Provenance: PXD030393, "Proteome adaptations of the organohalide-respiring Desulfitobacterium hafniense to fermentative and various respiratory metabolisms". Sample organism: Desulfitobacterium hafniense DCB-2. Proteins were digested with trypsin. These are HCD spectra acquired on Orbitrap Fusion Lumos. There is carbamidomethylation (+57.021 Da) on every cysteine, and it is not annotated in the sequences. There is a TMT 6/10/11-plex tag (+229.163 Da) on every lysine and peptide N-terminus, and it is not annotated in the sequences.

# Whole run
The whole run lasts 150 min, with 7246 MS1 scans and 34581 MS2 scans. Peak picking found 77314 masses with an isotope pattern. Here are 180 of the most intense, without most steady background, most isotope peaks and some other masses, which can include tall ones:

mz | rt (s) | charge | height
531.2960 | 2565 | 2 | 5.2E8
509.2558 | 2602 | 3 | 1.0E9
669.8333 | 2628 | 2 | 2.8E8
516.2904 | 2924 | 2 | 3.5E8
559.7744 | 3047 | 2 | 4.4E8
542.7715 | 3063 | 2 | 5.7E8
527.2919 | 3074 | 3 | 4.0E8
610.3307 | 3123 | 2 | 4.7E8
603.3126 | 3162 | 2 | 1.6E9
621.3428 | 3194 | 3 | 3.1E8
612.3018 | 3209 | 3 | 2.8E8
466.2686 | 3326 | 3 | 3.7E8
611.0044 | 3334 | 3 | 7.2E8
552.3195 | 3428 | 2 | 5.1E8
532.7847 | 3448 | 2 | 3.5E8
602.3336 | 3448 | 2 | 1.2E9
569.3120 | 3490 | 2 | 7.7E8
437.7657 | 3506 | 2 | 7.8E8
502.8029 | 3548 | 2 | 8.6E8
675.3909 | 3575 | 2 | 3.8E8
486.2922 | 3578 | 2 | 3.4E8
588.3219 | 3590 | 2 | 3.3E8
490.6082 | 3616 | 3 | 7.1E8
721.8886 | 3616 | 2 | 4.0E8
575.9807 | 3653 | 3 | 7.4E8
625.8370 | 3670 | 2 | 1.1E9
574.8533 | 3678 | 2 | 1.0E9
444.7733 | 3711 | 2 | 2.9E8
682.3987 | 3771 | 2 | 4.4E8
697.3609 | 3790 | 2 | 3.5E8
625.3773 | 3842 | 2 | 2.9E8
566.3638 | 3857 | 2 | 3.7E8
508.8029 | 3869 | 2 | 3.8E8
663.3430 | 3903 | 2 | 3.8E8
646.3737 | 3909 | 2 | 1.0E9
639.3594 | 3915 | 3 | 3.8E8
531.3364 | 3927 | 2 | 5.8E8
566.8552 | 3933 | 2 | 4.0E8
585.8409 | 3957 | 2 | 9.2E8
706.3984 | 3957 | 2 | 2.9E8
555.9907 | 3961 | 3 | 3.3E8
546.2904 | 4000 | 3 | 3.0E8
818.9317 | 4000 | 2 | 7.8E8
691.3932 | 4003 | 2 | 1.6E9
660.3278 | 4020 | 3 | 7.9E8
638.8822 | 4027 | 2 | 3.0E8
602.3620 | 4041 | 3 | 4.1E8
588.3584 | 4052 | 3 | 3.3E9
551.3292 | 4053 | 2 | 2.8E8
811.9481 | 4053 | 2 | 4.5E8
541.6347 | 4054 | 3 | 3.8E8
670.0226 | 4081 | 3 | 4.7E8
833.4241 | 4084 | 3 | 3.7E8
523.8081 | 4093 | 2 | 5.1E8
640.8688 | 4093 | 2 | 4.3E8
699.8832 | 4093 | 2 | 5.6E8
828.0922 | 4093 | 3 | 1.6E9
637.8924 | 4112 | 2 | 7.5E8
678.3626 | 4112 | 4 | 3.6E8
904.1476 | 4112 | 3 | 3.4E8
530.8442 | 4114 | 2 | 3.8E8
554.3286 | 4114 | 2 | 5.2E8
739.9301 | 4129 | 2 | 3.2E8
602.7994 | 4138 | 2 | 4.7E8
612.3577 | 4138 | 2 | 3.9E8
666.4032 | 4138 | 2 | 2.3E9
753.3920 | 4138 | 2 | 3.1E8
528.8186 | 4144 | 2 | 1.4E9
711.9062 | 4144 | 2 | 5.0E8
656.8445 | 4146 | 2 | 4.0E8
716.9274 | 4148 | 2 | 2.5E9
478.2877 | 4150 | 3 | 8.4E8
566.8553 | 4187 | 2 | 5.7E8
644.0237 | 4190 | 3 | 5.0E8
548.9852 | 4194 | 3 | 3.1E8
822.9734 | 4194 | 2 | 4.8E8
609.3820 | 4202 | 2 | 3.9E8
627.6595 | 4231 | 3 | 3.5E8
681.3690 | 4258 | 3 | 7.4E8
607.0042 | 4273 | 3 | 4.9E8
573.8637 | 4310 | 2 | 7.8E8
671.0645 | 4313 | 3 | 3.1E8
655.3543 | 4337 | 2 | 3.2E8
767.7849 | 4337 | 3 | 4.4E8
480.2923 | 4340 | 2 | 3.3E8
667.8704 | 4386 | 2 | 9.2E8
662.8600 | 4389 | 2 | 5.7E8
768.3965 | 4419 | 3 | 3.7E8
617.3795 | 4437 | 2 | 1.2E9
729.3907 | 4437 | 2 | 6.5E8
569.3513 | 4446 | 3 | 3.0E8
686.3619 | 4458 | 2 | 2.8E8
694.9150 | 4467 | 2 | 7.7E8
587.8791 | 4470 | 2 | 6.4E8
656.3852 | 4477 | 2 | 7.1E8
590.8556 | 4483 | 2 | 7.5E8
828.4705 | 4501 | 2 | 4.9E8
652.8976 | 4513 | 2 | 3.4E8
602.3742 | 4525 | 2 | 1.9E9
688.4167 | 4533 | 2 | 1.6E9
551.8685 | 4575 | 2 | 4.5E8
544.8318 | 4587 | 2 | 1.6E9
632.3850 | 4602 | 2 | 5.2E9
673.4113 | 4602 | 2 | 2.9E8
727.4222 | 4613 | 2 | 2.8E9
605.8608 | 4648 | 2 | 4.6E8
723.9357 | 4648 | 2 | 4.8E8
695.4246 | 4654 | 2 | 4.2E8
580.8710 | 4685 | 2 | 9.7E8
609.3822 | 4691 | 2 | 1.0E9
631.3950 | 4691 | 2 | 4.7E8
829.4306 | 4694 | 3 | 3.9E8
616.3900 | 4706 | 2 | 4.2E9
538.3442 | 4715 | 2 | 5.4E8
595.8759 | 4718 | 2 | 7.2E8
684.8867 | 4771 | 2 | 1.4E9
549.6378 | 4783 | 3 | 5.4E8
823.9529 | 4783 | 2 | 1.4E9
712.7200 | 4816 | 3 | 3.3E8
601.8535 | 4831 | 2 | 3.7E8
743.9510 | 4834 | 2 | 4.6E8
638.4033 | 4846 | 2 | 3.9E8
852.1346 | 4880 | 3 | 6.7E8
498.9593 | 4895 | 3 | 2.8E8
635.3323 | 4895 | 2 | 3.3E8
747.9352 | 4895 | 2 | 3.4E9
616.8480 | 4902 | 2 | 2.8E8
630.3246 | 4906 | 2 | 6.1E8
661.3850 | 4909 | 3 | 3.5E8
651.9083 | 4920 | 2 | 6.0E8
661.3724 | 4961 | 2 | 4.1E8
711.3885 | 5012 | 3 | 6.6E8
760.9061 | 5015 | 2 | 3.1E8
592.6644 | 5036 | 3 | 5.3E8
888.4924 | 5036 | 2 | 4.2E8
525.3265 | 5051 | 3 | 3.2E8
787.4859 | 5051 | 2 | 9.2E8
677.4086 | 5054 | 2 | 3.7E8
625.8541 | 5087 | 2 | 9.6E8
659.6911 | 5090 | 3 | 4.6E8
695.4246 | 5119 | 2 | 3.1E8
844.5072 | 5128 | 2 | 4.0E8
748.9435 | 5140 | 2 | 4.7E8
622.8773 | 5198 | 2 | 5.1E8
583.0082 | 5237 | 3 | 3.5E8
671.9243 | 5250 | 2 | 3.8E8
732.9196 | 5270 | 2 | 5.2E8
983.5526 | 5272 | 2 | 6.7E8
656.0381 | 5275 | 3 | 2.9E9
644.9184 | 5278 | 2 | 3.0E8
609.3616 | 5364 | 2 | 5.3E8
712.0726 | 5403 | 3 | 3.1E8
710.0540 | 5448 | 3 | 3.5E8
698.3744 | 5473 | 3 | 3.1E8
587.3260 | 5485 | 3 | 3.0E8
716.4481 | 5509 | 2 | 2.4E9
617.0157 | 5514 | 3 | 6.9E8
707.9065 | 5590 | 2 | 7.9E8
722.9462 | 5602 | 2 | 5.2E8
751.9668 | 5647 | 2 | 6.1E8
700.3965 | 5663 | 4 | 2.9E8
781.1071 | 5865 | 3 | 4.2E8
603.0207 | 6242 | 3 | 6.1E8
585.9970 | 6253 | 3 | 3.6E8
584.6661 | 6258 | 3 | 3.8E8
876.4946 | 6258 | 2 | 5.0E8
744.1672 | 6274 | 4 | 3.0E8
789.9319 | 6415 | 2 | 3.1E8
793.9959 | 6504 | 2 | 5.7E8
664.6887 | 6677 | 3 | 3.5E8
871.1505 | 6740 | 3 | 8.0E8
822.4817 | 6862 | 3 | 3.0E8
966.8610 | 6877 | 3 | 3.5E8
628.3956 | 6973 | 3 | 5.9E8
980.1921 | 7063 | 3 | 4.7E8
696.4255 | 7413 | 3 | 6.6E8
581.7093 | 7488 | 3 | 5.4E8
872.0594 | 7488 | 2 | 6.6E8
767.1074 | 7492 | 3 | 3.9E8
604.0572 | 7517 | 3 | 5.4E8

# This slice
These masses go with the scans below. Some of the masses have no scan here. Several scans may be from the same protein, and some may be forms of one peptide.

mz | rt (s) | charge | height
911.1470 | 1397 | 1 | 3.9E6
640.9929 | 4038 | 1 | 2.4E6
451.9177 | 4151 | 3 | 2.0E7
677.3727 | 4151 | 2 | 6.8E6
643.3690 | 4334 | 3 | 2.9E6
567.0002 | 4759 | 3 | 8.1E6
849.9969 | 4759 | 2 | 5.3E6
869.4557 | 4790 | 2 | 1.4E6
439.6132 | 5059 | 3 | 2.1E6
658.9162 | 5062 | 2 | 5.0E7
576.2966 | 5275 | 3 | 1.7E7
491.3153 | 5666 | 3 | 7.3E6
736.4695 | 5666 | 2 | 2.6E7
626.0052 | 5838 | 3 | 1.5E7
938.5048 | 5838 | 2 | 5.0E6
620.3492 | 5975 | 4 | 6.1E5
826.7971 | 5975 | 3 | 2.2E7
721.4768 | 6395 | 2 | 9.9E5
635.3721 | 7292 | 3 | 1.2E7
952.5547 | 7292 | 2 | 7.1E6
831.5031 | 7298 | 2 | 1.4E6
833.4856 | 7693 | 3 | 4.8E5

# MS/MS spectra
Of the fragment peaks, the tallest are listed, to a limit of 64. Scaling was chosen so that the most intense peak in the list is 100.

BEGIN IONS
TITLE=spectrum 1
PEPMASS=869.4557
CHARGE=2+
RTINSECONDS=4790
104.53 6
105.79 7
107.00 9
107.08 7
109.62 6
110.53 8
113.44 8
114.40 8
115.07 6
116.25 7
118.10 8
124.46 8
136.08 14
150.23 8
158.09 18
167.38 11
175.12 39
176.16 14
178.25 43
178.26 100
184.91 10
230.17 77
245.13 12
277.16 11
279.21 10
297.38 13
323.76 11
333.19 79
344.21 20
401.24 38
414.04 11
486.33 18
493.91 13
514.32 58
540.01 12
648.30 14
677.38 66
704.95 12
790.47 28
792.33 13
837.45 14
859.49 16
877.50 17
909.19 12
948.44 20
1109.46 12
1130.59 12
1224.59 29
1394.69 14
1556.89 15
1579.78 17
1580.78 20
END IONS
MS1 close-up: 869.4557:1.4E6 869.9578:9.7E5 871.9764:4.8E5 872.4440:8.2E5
Hits: {"NGLYISVNAEDASR": "confident"}
From: Homocitrate synthase (Dhaf_1522, B8FP49)
Peak labels: Imm-Y (136.08), y1-NH3 (158.09), y1 (175.12), whole tag (230.17), y2-NH3 (245.13), LY internal (277.16), y3 (333.19), b1 (344.21), b2 (401.24), a3 (486.33), b3 (514.32), y6 (648.30), b4 (677.38), b5 (790.47), b6-H2O (859.49), b6 (877.50), y9 (948.44), y11 (1224.59), y13 (1394.69)

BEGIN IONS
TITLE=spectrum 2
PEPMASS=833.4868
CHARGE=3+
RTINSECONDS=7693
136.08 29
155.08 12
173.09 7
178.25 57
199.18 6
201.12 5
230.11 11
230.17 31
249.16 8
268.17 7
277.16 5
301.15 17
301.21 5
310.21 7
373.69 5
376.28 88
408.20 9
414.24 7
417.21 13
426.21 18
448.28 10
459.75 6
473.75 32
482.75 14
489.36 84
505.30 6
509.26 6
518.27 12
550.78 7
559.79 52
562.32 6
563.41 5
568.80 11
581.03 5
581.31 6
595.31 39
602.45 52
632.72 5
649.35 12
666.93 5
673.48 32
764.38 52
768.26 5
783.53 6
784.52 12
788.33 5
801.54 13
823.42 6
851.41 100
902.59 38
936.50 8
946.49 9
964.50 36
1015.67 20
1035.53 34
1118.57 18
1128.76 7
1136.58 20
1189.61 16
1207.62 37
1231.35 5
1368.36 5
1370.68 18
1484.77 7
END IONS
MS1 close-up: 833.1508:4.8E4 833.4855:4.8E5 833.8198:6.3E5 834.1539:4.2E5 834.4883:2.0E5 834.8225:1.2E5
Hits: {"AFGGSDSLATAYIITQAILK": "confident"}
From: Electron transfer flavoprotein small subunit (Dhaf_2776, B8FX81)
Peak labels: Imm-Y (136.08), AT-H2O internal (155.08), AT internal (173.09), SL internal (201.12), TQ internal (230.11), whole tag (230.17), YI-CO internal (249.16), YI internal (277.16), TQA internal (301.15), b1 (301.21), y1 (376.28), ITQA internal (414.24), b2 (448.28), y2 (489.36), b3 (505.30), b4 (562.32), y3 (602.45), b5 (649.35), y4 (673.48), b6 (764.38), y5-NH3 (784.52), y5 (801.54), a7 (823.42), b7 (851.41), y6 (902.59), a8 (936.50), b8-H2O (946.49), b8 (964.50), y7 (1015.67), b9 (1035.53), b10-H2O (1118.57), y8 (1128.76), b10 (1136.58), b11-H2O (1189.61), b11 (1207.62), b12 (1370.68)

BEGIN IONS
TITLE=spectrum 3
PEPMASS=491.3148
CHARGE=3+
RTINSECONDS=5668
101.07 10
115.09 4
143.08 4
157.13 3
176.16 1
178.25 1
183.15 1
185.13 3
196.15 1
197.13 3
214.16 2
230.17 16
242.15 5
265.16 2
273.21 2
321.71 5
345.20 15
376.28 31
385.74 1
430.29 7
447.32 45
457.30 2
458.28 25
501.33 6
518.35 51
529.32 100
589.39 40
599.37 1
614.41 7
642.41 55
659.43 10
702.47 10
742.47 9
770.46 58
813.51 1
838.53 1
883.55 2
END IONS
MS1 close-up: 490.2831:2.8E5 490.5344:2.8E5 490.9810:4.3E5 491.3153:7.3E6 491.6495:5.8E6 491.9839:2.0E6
Hits: {"DIALQIAAAK": "fairly confident"}
From: Elongation factor Ts (tsf, B8FRG4)
Peak labels: Imm-Q (101.07), AA-CO internal (115.09), AA internal (143.08), IA-CO internal (157.13), IA internal (185.13), LQ-CO internal (214.16), whole tag (230.17), LQ internal (242.15), b1 (345.20), y1 (376.28), a2 (430.29), y2 (447.32), b2 (458.28), a3 (501.33), y3 (518.35), b3 (529.32), y4 (589.39), a4 (614.41), b4 (642.41), y5 (702.47), a5 (742.47), b5 (770.46), y6-NH3 (813.51), b6 (883.55)

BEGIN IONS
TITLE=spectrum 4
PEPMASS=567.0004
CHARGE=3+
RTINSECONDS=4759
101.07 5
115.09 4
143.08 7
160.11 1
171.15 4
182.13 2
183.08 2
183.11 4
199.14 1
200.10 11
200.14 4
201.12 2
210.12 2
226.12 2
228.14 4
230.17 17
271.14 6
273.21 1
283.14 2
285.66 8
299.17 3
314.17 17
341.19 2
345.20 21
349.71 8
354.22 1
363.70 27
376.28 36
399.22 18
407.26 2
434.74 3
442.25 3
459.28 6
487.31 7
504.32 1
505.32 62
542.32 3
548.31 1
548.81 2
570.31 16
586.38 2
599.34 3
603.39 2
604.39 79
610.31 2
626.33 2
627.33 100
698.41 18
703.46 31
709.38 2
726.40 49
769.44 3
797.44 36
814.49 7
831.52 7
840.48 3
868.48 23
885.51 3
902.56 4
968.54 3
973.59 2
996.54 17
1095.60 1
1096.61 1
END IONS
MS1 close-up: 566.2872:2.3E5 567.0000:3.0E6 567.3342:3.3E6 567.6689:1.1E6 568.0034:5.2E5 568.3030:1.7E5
Hits: {"DPQGVAAQVVEK": "confident"}
From: Electron transfer flavoprotein small subunit (Dhaf_2776, B8FX81)
Peak labels: Imm-Q (101.07), AA-CO internal (115.09), AA internal (143.08), VV-CO internal (171.15), VV internal (199.14), AQ internal (200.10), QV-CO internal (200.14), PQ internal (226.12), QV internal (228.14), whole tag (230.17), AAQ internal (271.14), PQG internal (283.14), AQV internal (299.17), b1 (345.20), y1 (376.28), y5-H2O^2 (407.26), b2 (442.25), y2-H2O (487.31), y2 (505.32), a3 (542.32), b3 (570.31), y3-H2O (586.38), a4 (599.34), y3 (604.39), b4-NH3 (610.31), b4 (627.33), a5 (698.41), y4 (703.46), b5-NH3 (709.38), b5 (726.40), a6 (769.44), b6 (797.44), y5-NH3 (814.49), y5 (831.52), a7 (840.48), b7 (868.48), y6 (902.56), a8 (968.54), y7 (973.59), b8 (996.54), b9 (1095.60), b9 13C (1096.61)

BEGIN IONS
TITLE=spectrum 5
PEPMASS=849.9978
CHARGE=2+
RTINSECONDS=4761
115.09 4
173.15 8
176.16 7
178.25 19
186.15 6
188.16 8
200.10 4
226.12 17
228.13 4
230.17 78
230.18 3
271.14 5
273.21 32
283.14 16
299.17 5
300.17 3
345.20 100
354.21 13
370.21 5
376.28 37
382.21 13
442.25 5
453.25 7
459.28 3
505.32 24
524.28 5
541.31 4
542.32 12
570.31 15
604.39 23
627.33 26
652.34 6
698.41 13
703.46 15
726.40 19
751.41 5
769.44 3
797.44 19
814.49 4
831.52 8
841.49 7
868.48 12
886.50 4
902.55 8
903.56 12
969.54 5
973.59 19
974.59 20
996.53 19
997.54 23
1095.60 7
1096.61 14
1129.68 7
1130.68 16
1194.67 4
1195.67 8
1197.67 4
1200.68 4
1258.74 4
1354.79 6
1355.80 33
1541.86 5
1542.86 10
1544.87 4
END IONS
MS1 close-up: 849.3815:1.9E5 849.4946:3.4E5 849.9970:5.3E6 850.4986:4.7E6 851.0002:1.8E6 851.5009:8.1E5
Same neutral mass as scan 4, at another charge and at about the same time. The peaks in common include scan 4's b9, y1, y2, y3, y4, y5, y6 and y7.
Hits: {"DPQGVAAQVVEK": "confident"}
From: Electron transfer flavoprotein small subunit (Dhaf_2776, B8FX81)
Peak labels: AQ internal (200.10), PQ internal (226.12), QV internal (228.13), whole tag (230.17), AAQ internal (271.14), PQG internal (283.14), AQV internal (299.17), b1 (345.20), VAAQ internal (370.21), y1 (376.28), PQGV internal (382.21), b2 (442.25), PQGVA internal (453.25), y2 (505.32), PQGVAA internal (524.28), a3 (542.32), b3 (570.31), y3 (604.39), b4 (627.33), a5 (698.41), y4 (703.46), b5 (726.40), a6 (769.44), b6 (797.44), y5-NH3 (814.49), y5 (831.52), precursor-NH3^2 (841.49), b7 (868.48), y6 (902.55), y7 (973.59), y7 13C (974.59), b8 (996.53), b8 13C (997.54), b9 (1095.60), y9 (1129.68), b10 (1194.67), y11 (1354.79)

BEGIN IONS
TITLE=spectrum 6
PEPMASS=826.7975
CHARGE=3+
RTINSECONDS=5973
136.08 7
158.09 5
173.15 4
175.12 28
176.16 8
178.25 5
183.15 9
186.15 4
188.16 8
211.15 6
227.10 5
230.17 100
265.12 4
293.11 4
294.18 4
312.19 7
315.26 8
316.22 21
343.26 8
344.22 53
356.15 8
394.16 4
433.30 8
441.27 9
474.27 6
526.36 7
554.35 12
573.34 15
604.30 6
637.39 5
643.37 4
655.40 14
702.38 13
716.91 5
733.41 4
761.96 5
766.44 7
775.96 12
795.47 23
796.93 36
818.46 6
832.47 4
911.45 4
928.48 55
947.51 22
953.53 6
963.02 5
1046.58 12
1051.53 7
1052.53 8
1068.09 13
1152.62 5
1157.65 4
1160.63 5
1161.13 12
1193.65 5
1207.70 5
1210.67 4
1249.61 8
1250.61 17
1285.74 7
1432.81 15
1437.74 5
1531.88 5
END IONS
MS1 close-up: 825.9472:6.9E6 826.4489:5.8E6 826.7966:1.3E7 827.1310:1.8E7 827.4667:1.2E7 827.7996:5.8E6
Hits: {"NPLTYEVFKPEEVGLER": "confident"}
From: Homocitrate synthase (Dhaf_1522, B8FP49)
Peak labels: Imm-Y (136.08), y1-NH3 (158.09), y1 (175.12), PL-CO internal (183.15), PL internal (211.15), PE internal (227.10), whole tag (230.17), TY internal (265.12), YE internal (293.11), PLT-H2O internal (294.18), PLT internal (312.19), a1 (316.22), b1 (344.22), PEE internal (356.15), TYE internal (394.16), b2 (441.27), y4 (474.27), a3 (526.36), b3 (554.35), y5 (573.34), PLTYE internal (604.30), b4-H2O (637.39), y9^2 (643.37), b4 (655.40), y6 (702.38), y10^2 (716.91), y11^2 (766.44), b9^2 (775.96), b5 (818.46), y8-NH3 (911.45), y8 (928.48), b6 (947.51), b12^2 (953.53), y14^2 (963.02), b7 (1046.58), y16^2 (1068.09), b8 (1193.65), y9 (1285.74), y10 (1432.81), y11 (1531.88)

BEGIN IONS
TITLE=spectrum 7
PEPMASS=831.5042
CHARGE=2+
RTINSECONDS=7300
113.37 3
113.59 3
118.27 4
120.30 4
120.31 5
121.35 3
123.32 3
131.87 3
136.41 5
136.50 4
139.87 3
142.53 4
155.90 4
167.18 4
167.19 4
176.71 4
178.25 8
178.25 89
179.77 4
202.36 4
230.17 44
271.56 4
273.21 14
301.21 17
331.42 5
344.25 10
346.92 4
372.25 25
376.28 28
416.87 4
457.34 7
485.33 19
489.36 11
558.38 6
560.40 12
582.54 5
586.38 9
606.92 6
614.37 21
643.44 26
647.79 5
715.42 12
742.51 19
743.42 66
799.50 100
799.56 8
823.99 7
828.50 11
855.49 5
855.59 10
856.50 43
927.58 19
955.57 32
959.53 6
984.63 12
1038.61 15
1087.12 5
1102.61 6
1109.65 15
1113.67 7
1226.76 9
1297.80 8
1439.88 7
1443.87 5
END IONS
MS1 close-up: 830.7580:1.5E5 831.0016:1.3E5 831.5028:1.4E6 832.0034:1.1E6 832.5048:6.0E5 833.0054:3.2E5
Hits: {"AALEEIVM(ox)ALK": "confident"}
From: Homocitrate synthase (Dhaf_1522, B8FP49)
Peak labels: whole tag (230.17), a1 (273.21), b1 (301.21), a2 (344.25), b2 (372.25), y1 (376.28), a3 (457.34), b3 (485.33), y2 (489.36), y3 (560.40), a4 (586.38), b4 (614.37), y4-CH4SO (643.44), a5 (715.42), y5-CH4SO (742.51), b5 (743.42), precursor-CH4SO^2 (799.50), a6 (828.50), y6-CH4SO (855.59), b6 (856.50), a7 (927.58), b7 (955.57), y7-CH4SO (984.63), b8-CH4SO (1038.61), b8 (1102.61), b9-CH4SO (1109.65), y8-CH4SO (1113.67), y9-CH4SO (1226.76), y10-CH4SO (1297.80)

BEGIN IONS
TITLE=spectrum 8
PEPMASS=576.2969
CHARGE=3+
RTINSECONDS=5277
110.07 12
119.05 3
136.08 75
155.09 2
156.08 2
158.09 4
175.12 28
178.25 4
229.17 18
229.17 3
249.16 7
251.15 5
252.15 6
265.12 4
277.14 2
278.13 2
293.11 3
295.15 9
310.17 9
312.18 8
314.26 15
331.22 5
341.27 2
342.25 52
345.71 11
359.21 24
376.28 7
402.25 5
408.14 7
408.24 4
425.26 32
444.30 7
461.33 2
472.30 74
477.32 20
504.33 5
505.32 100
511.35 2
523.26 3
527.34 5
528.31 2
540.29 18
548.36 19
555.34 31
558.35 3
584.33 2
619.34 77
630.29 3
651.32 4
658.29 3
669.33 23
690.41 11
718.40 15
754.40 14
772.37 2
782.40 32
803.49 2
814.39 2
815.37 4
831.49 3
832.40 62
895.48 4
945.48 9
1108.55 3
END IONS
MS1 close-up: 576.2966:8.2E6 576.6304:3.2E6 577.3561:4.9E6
Hits: {"ELM(ox)YIYEDLHR": "confident"}
From: Homocitrate synthase (Dhaf_1522, B8FP49)
Peak labels: Imm-H (110.07), Imm-Y (136.08), y1-NH3 (158.09), y1 (175.12), LH internal (251.15), YE-CO internal (265.12), YE internal (293.11), y2-NH3 (295.15), y2 (312.18), a1 (331.22), b1 (359.21), YED internal (408.14), y3-NH3 (408.24), y3 (425.26), a2 (444.30), b2 (472.30), y4-NH3 (523.26), y4 (540.29), b3-CH4SO (555.34), b3 (619.34), y5-H2O (651.32), y5 (669.33), b4-CH4SO (718.40), a4 (754.40), b4 (782.40), y6-H2O (814.39), y6-NH3 (815.37), b5-CH4SO (831.49), y6 (832.40), b5 (895.48), y7 (945.48), y8 (1108.55)

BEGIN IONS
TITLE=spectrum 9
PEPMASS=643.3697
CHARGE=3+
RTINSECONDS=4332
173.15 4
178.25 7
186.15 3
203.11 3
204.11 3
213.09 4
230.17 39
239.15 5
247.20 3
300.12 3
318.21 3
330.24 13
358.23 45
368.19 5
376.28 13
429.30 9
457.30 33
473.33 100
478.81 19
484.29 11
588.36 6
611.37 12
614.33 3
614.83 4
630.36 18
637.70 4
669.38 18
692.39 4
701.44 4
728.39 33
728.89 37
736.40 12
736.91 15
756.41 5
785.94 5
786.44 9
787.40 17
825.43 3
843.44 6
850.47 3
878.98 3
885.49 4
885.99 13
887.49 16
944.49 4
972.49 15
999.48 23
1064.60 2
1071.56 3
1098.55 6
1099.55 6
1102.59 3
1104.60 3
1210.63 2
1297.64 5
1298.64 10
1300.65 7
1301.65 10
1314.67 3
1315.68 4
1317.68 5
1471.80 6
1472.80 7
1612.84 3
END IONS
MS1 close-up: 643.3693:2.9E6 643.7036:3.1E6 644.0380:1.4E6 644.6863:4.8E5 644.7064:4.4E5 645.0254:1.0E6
Hits: {"QVPDSSEVRIDPK": "confident"}
From: Electron transfer flavoprotein small subunit (Dhaf_2776, B8FX81)
Peak labels: PD internal (213.09), whole tag (230.17), PDS internal (300.12), a1 (330.24), b1 (358.23), y1 (376.28), a2 (429.30), b2 (457.30), y2 (473.33), y6^2 (478.81), VRID internal (484.29), y3 (588.36), b9^2 (614.33), b9^2 13C (614.83), y9^2 (630.36), precursor-NH3^3 (637.70), b4 (669.38), y4 (701.44), b11^2 (728.39), b11^2 13C (728.89), y11^2 (736.40), y11^2 13C (736.91), b5 (756.41), y12^2 (785.94), y12^2 13C (786.44), b6-H2O (825.43), b6 (843.44), a7 (944.49), b7 (972.49), b8 (1071.56), b9-NH3 (1210.63), y11 (1471.80), y11 13C (1472.80)

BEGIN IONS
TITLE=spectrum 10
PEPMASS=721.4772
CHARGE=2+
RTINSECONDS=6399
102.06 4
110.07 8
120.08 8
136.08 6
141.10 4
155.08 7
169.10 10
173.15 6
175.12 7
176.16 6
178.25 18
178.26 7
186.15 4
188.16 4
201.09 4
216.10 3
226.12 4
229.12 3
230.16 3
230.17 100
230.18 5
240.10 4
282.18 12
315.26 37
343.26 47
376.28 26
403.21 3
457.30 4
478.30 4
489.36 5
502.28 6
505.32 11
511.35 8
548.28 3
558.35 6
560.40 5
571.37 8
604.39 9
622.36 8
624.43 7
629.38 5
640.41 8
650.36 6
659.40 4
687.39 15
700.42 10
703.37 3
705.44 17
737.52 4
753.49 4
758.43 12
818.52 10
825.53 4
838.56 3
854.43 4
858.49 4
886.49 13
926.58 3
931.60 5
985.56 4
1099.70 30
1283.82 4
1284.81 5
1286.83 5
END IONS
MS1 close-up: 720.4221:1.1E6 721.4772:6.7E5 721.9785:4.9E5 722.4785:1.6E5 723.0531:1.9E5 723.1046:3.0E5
Hits: {"LPALLTVEK": "confident"}
From: Electron transfer flavoprotein small subunit (Dhaf_2776, B8FX81)
Peak labels: Imm-E (102.06), whole tag (230.17), PAL internal (282.18), a1 (315.26), b1 (343.26), y1 (376.28), y6-H2O^2 (457.30), y2 (505.32), b3 (511.35), y3 (604.39), b4 (624.43), y4 (705.44), b5 (737.52), y5 (818.52), b6 (838.56), y6 (931.60), y8 (1099.70)

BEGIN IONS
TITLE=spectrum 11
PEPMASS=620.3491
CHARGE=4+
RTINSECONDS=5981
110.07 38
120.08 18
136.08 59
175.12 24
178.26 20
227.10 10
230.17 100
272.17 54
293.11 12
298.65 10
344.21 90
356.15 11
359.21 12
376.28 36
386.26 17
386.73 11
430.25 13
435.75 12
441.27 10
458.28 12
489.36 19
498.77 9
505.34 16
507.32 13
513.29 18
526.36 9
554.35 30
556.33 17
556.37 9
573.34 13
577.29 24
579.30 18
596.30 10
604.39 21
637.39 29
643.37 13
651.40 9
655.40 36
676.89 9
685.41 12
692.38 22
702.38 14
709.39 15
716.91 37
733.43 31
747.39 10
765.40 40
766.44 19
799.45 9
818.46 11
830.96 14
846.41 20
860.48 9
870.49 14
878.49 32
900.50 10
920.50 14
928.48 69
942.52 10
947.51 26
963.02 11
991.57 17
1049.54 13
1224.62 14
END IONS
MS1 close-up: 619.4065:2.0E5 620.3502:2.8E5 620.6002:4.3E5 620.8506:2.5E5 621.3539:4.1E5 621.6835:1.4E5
Same neutral mass as scan 6, in a different charge state and at about the same time. The peaks in common include that scan's y1, y5, y6, y8, y9^2, y10^2, y11^2 and y14^2.
Hits: {"NPLTYEVFKPEEVGLER": "confident"}
From: Homocitrate synthase (Dhaf_1522, B8FP49)
Peak labels: Imm-F (120.08), Imm-Y (136.08), y1 (175.12), whole tag (230.17), b1 (344.21), PEE internal (356.15), b2 (441.27), a3 (526.36), b3 (554.35), y5 (573.34), b4-H2O (637.39), y9^2 (643.37), b4 (655.40), y6 (702.38), y10^2 (716.91), y11^2 (766.44), b5 (818.46), y12^2 (830.96), y8 (928.48), b6 (947.51), y14^2 (963.02)

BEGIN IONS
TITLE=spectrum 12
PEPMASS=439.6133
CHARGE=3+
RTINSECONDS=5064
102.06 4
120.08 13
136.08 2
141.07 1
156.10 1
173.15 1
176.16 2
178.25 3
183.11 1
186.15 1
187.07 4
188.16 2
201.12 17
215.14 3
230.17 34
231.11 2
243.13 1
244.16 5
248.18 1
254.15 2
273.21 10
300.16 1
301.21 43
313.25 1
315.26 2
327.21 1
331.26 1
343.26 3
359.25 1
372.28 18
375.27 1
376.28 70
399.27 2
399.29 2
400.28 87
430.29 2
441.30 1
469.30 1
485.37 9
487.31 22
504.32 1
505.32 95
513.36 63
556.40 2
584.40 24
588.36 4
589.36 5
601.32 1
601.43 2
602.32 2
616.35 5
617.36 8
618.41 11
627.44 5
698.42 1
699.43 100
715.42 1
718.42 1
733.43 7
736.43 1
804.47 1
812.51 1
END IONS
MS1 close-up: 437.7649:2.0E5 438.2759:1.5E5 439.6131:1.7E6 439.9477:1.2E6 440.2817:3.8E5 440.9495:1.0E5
Hits: {"AVIADIEK": "confident"}
From: Homocitrate synthase (Dhaf_1522, B8FP49)
Peak labels: Imm-E (102.06), AD internal (187.07), IE-CO internal (215.14), whole tag (230.17), IE internal (243.13), y2-H2O^2 (244.16), a1 (273.21), IAD internal (300.16), b1 (301.21), y1-NH3 (359.25), a2 (372.28), y1 (376.28), b2 (400.28), a3 (485.37), y2-H2O (487.31), y2 (505.32), b3 (513.36), a4 (556.40), b4 (584.40), y3 (618.41), b5 (699.43), y4-H2O (715.42), y4 (733.43), y5 (804.47), b6 (812.51)

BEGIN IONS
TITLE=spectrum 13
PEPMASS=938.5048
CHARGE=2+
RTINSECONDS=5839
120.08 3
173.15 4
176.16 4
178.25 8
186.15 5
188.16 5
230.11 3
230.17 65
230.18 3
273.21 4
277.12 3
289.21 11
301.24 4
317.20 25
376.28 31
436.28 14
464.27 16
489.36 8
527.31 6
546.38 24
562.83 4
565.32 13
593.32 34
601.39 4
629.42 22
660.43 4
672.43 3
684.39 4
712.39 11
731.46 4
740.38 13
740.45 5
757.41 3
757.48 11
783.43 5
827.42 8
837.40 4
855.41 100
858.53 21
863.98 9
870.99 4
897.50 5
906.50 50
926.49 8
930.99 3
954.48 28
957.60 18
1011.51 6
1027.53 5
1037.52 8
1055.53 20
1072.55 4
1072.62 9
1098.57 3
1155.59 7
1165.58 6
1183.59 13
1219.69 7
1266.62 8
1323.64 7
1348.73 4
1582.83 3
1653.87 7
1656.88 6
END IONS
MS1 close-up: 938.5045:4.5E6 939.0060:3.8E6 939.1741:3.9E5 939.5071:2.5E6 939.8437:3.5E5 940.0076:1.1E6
Hits: {"SFEFDVTQM(ox)GLK": "confident"}
From: Electron transfer flavoprotein small subunit (Dhaf_2776, B8FX81)
Peak labels: Imm-F (120.08), TQ internal (230.11), whole tag (230.17), FE internal (277.12), a1 (289.21), b1 (317.20), y1 (376.28), a2 (436.28), b2 (464.27), y2 (489.36), y3 (546.38), a3 (565.32), b3 (593.32), y4-CH4SO (629.42), a4 (712.39), b4 (740.38), y5-CH4SO (757.48), a5 (827.42), b5-H2O (837.40), b5 (855.41), y6-CH4SO (858.53), precursor-CH4SO^2 (906.50), a6 (926.49), b6 (954.48), y7-CH4SO (957.60), a7 (1027.53), b7-H2O (1037.52), b7 (1055.53), y8-CH4SO (1072.62), a8 (1155.59), b8-H2O (1165.58), b8 (1183.59), y9-CH4SO (1219.69), b9-CH4SO (1266.62), b10-CH4SO (1323.64), y10-CH4SO (1348.73)

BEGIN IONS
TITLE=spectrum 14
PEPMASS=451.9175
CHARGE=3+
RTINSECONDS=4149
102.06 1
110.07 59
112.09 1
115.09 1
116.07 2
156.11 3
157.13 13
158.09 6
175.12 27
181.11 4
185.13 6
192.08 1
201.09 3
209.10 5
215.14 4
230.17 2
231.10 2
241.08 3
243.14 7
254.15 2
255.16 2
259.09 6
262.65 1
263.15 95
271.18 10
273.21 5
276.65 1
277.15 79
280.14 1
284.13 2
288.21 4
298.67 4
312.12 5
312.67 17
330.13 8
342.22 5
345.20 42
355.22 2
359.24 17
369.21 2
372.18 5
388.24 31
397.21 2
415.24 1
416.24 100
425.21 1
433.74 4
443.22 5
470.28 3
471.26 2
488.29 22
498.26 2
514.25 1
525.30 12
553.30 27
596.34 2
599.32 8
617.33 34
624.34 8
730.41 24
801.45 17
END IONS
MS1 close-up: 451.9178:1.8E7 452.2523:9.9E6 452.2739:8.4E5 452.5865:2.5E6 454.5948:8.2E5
Hits: {"DAHALEEAIR": "confident"}
From: Electron transfer flavoprotein small subunit (Dhaf_2776, B8FX81)
Peak labels: Imm-E (102.06), Imm-H (110.07), Imm-R-NH3 (112.09), AL-CO internal (157.13), y1-NH3 (158.09), y1 (175.12), AH-CO internal (181.11), AL internal (185.13), EA internal (201.09), AH internal (209.10), LE-CO internal (215.14), whole tag (230.17), EE-CO internal (231.10), EE-H2O internal (241.08), LE internal (243.14), EE internal (259.09), y2-NH3 (271.18), b3^2 (277.15), AHA internal (280.14), y2 (288.21), EEA-H2O internal (312.12), b4^2 (312.67), EEA internal (330.13), y3-NH3 (342.22), b1 (345.20), y3 (359.24), b5^2 (369.21), LEE internal (372.18), a2 (388.24), b2 (416.24), b6^2 (433.74), ALEE internal (443.22), y4-H2O (470.28), y4-NH3 (471.26), y4 (488.29), b7^2 (498.26), a3 (525.30), b3 (553.30), a4 (596.34), y5-H2O (599.32), y5 (617.33), b4 (624.34), y6 (730.41), y7 (801.45)

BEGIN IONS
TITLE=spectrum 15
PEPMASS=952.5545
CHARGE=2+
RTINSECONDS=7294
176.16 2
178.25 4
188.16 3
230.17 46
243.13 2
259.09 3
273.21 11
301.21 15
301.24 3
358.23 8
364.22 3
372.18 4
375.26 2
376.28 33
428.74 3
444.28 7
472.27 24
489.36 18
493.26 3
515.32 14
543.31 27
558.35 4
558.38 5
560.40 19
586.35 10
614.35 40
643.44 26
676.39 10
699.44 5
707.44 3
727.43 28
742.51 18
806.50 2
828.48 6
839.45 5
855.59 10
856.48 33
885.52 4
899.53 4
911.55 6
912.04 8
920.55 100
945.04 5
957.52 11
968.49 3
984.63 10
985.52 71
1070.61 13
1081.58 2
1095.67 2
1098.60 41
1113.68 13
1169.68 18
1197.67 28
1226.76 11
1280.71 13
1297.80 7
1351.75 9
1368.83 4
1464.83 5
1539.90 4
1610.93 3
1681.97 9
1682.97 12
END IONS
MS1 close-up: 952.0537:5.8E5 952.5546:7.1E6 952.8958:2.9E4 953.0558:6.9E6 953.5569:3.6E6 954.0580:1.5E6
Against scan 7, this peptide measures about 242.10 Da heavier. Shared peaks include scan 7's b1, y1, y2 and y3. Shifted by that mass: scan 7's b2 to 614.35 (b5 here), b3 to 727.43 (b6 here), b4 to 856.48 (b7 here), b5 to 985.52 (b8 here), b6 to 1098.60 (b9 here).
Hits: {"AGNAALEEIVM(ox)ALK": "confident"}
From: Homocitrate synthase (Dhaf_1522, B8FP49)
Peak labels: whole tag (230.17), LE internal (243.13), EE internal (259.09), a1 (273.21), b1 (301.21), b2 (358.23), LEE internal (372.18), y1 (376.28), a3 (444.28), b3 (472.27), y2 (489.36), a4 (515.32), b4 (543.31), y3 (560.40), a5 (586.35), b5 (614.35), y4-CH4SO (643.44), a6 (699.44), y4 (707.44), b6 (727.43), y5-CH4SO (742.51), y5 (806.50), a7 (828.48), b7-NH3 (839.45), y6-CH4SO (855.59), b7 (856.48), precursor-CH4SO^2 (920.55), a8 (957.52), b8-NH3 (968.49), y7-CH4SO (984.63), b8 (985.52), a9 (1070.61), b9-NH3 (1081.58), b9 (1098.60), y8-CH4SO (1113.68), a10 (1169.68), b10 (1197.67), y9-CH4SO (1226.76), b11-CH4SO (1280.71), y10-CH4SO (1297.80), b12-CH4SO (1351.75), y11-CH4SO (1368.83), b13-CH4SO (1464.83), y13-CH4SO (1539.90)

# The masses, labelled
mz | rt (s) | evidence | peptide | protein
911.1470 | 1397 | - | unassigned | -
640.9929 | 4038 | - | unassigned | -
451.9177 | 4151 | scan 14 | DAHALEEAIR | Electron transfer flavoprotein small subunit (B8FX81)
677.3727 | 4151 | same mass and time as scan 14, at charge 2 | DAHALEEAIR | Electron transfer flavoprotein small subunit (B8FX81)
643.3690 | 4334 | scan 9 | QVPDSSEVRIDPK | Electron transfer flavoprotein small subunit (B8FX81)
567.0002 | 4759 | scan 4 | DPQGVAAQVVEK | Electron transfer flavoprotein small subunit (B8FX81)
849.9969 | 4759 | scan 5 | DPQGVAAQVVEK | Electron transfer flavoprotein small subunit (B8FX81)
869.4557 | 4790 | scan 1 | NGLYISVNAEDASR | Homocitrate synthase (B8FP49)
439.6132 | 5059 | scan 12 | AVIADIEK | Homocitrate synthase (B8FP49)
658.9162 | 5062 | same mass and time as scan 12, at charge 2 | AVIADIEK | Homocitrate synthase (B8FP49)
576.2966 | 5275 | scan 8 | ELM(ox)YIYEDLHR | Homocitrate synthase (B8FP49)
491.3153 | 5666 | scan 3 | DIALQIAAAK | tsf
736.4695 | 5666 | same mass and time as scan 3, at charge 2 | DIALQIAAAK | tsf
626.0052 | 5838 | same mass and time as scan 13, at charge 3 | SFEFDVTQM(ox)GLK | Electron transfer flavoprotein small subunit (B8FX81)
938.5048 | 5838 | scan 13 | SFEFDVTQM(ox)GLK | Electron transfer flavoprotein small subunit (B8FX81)
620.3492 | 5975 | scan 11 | NPLTYEVFKPEEVGLER | Homocitrate synthase (B8FP49)
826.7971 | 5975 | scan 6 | NPLTYEVFKPEEVGLER | Homocitrate synthase (B8FP49)
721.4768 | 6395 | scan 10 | LPALLTVEK | Electron transfer flavoprotein small subunit (B8FX81)
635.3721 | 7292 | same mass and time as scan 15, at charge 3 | AGNAALEEIVM(ox)ALK | Homocitrate synthase (B8FP49)
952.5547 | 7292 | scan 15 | AGNAALEEIVM(ox)ALK | Homocitrate synthase (B8FP49)
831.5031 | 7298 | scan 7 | AALEEIVM(ox)ALK | Homocitrate synthase (B8FP49)
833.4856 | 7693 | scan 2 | AFGGSDSLATAYIITQAILK | Electron transfer flavoprotein small subunit (B8FX81)

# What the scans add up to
- Scans 1, 6, 7, 8, 11, 12 and 15: 6 peptides of Homocitrate synthase (Dhaf_1522, B8FP49). These scans cover residues 77-84, 129-142, 229-242, 297-313 and 365-375 of its 387 residues.
- Scans 2, 4, 5, 9, 10, 13 and 14: 6 peptides of Electron transfer flavoprotein small subunit (Dhaf_2776, B8FX81). These scans cover residues 9-21, 38-47, 88-107, 175-183, 211-222 and 248-259 of its 277 residues.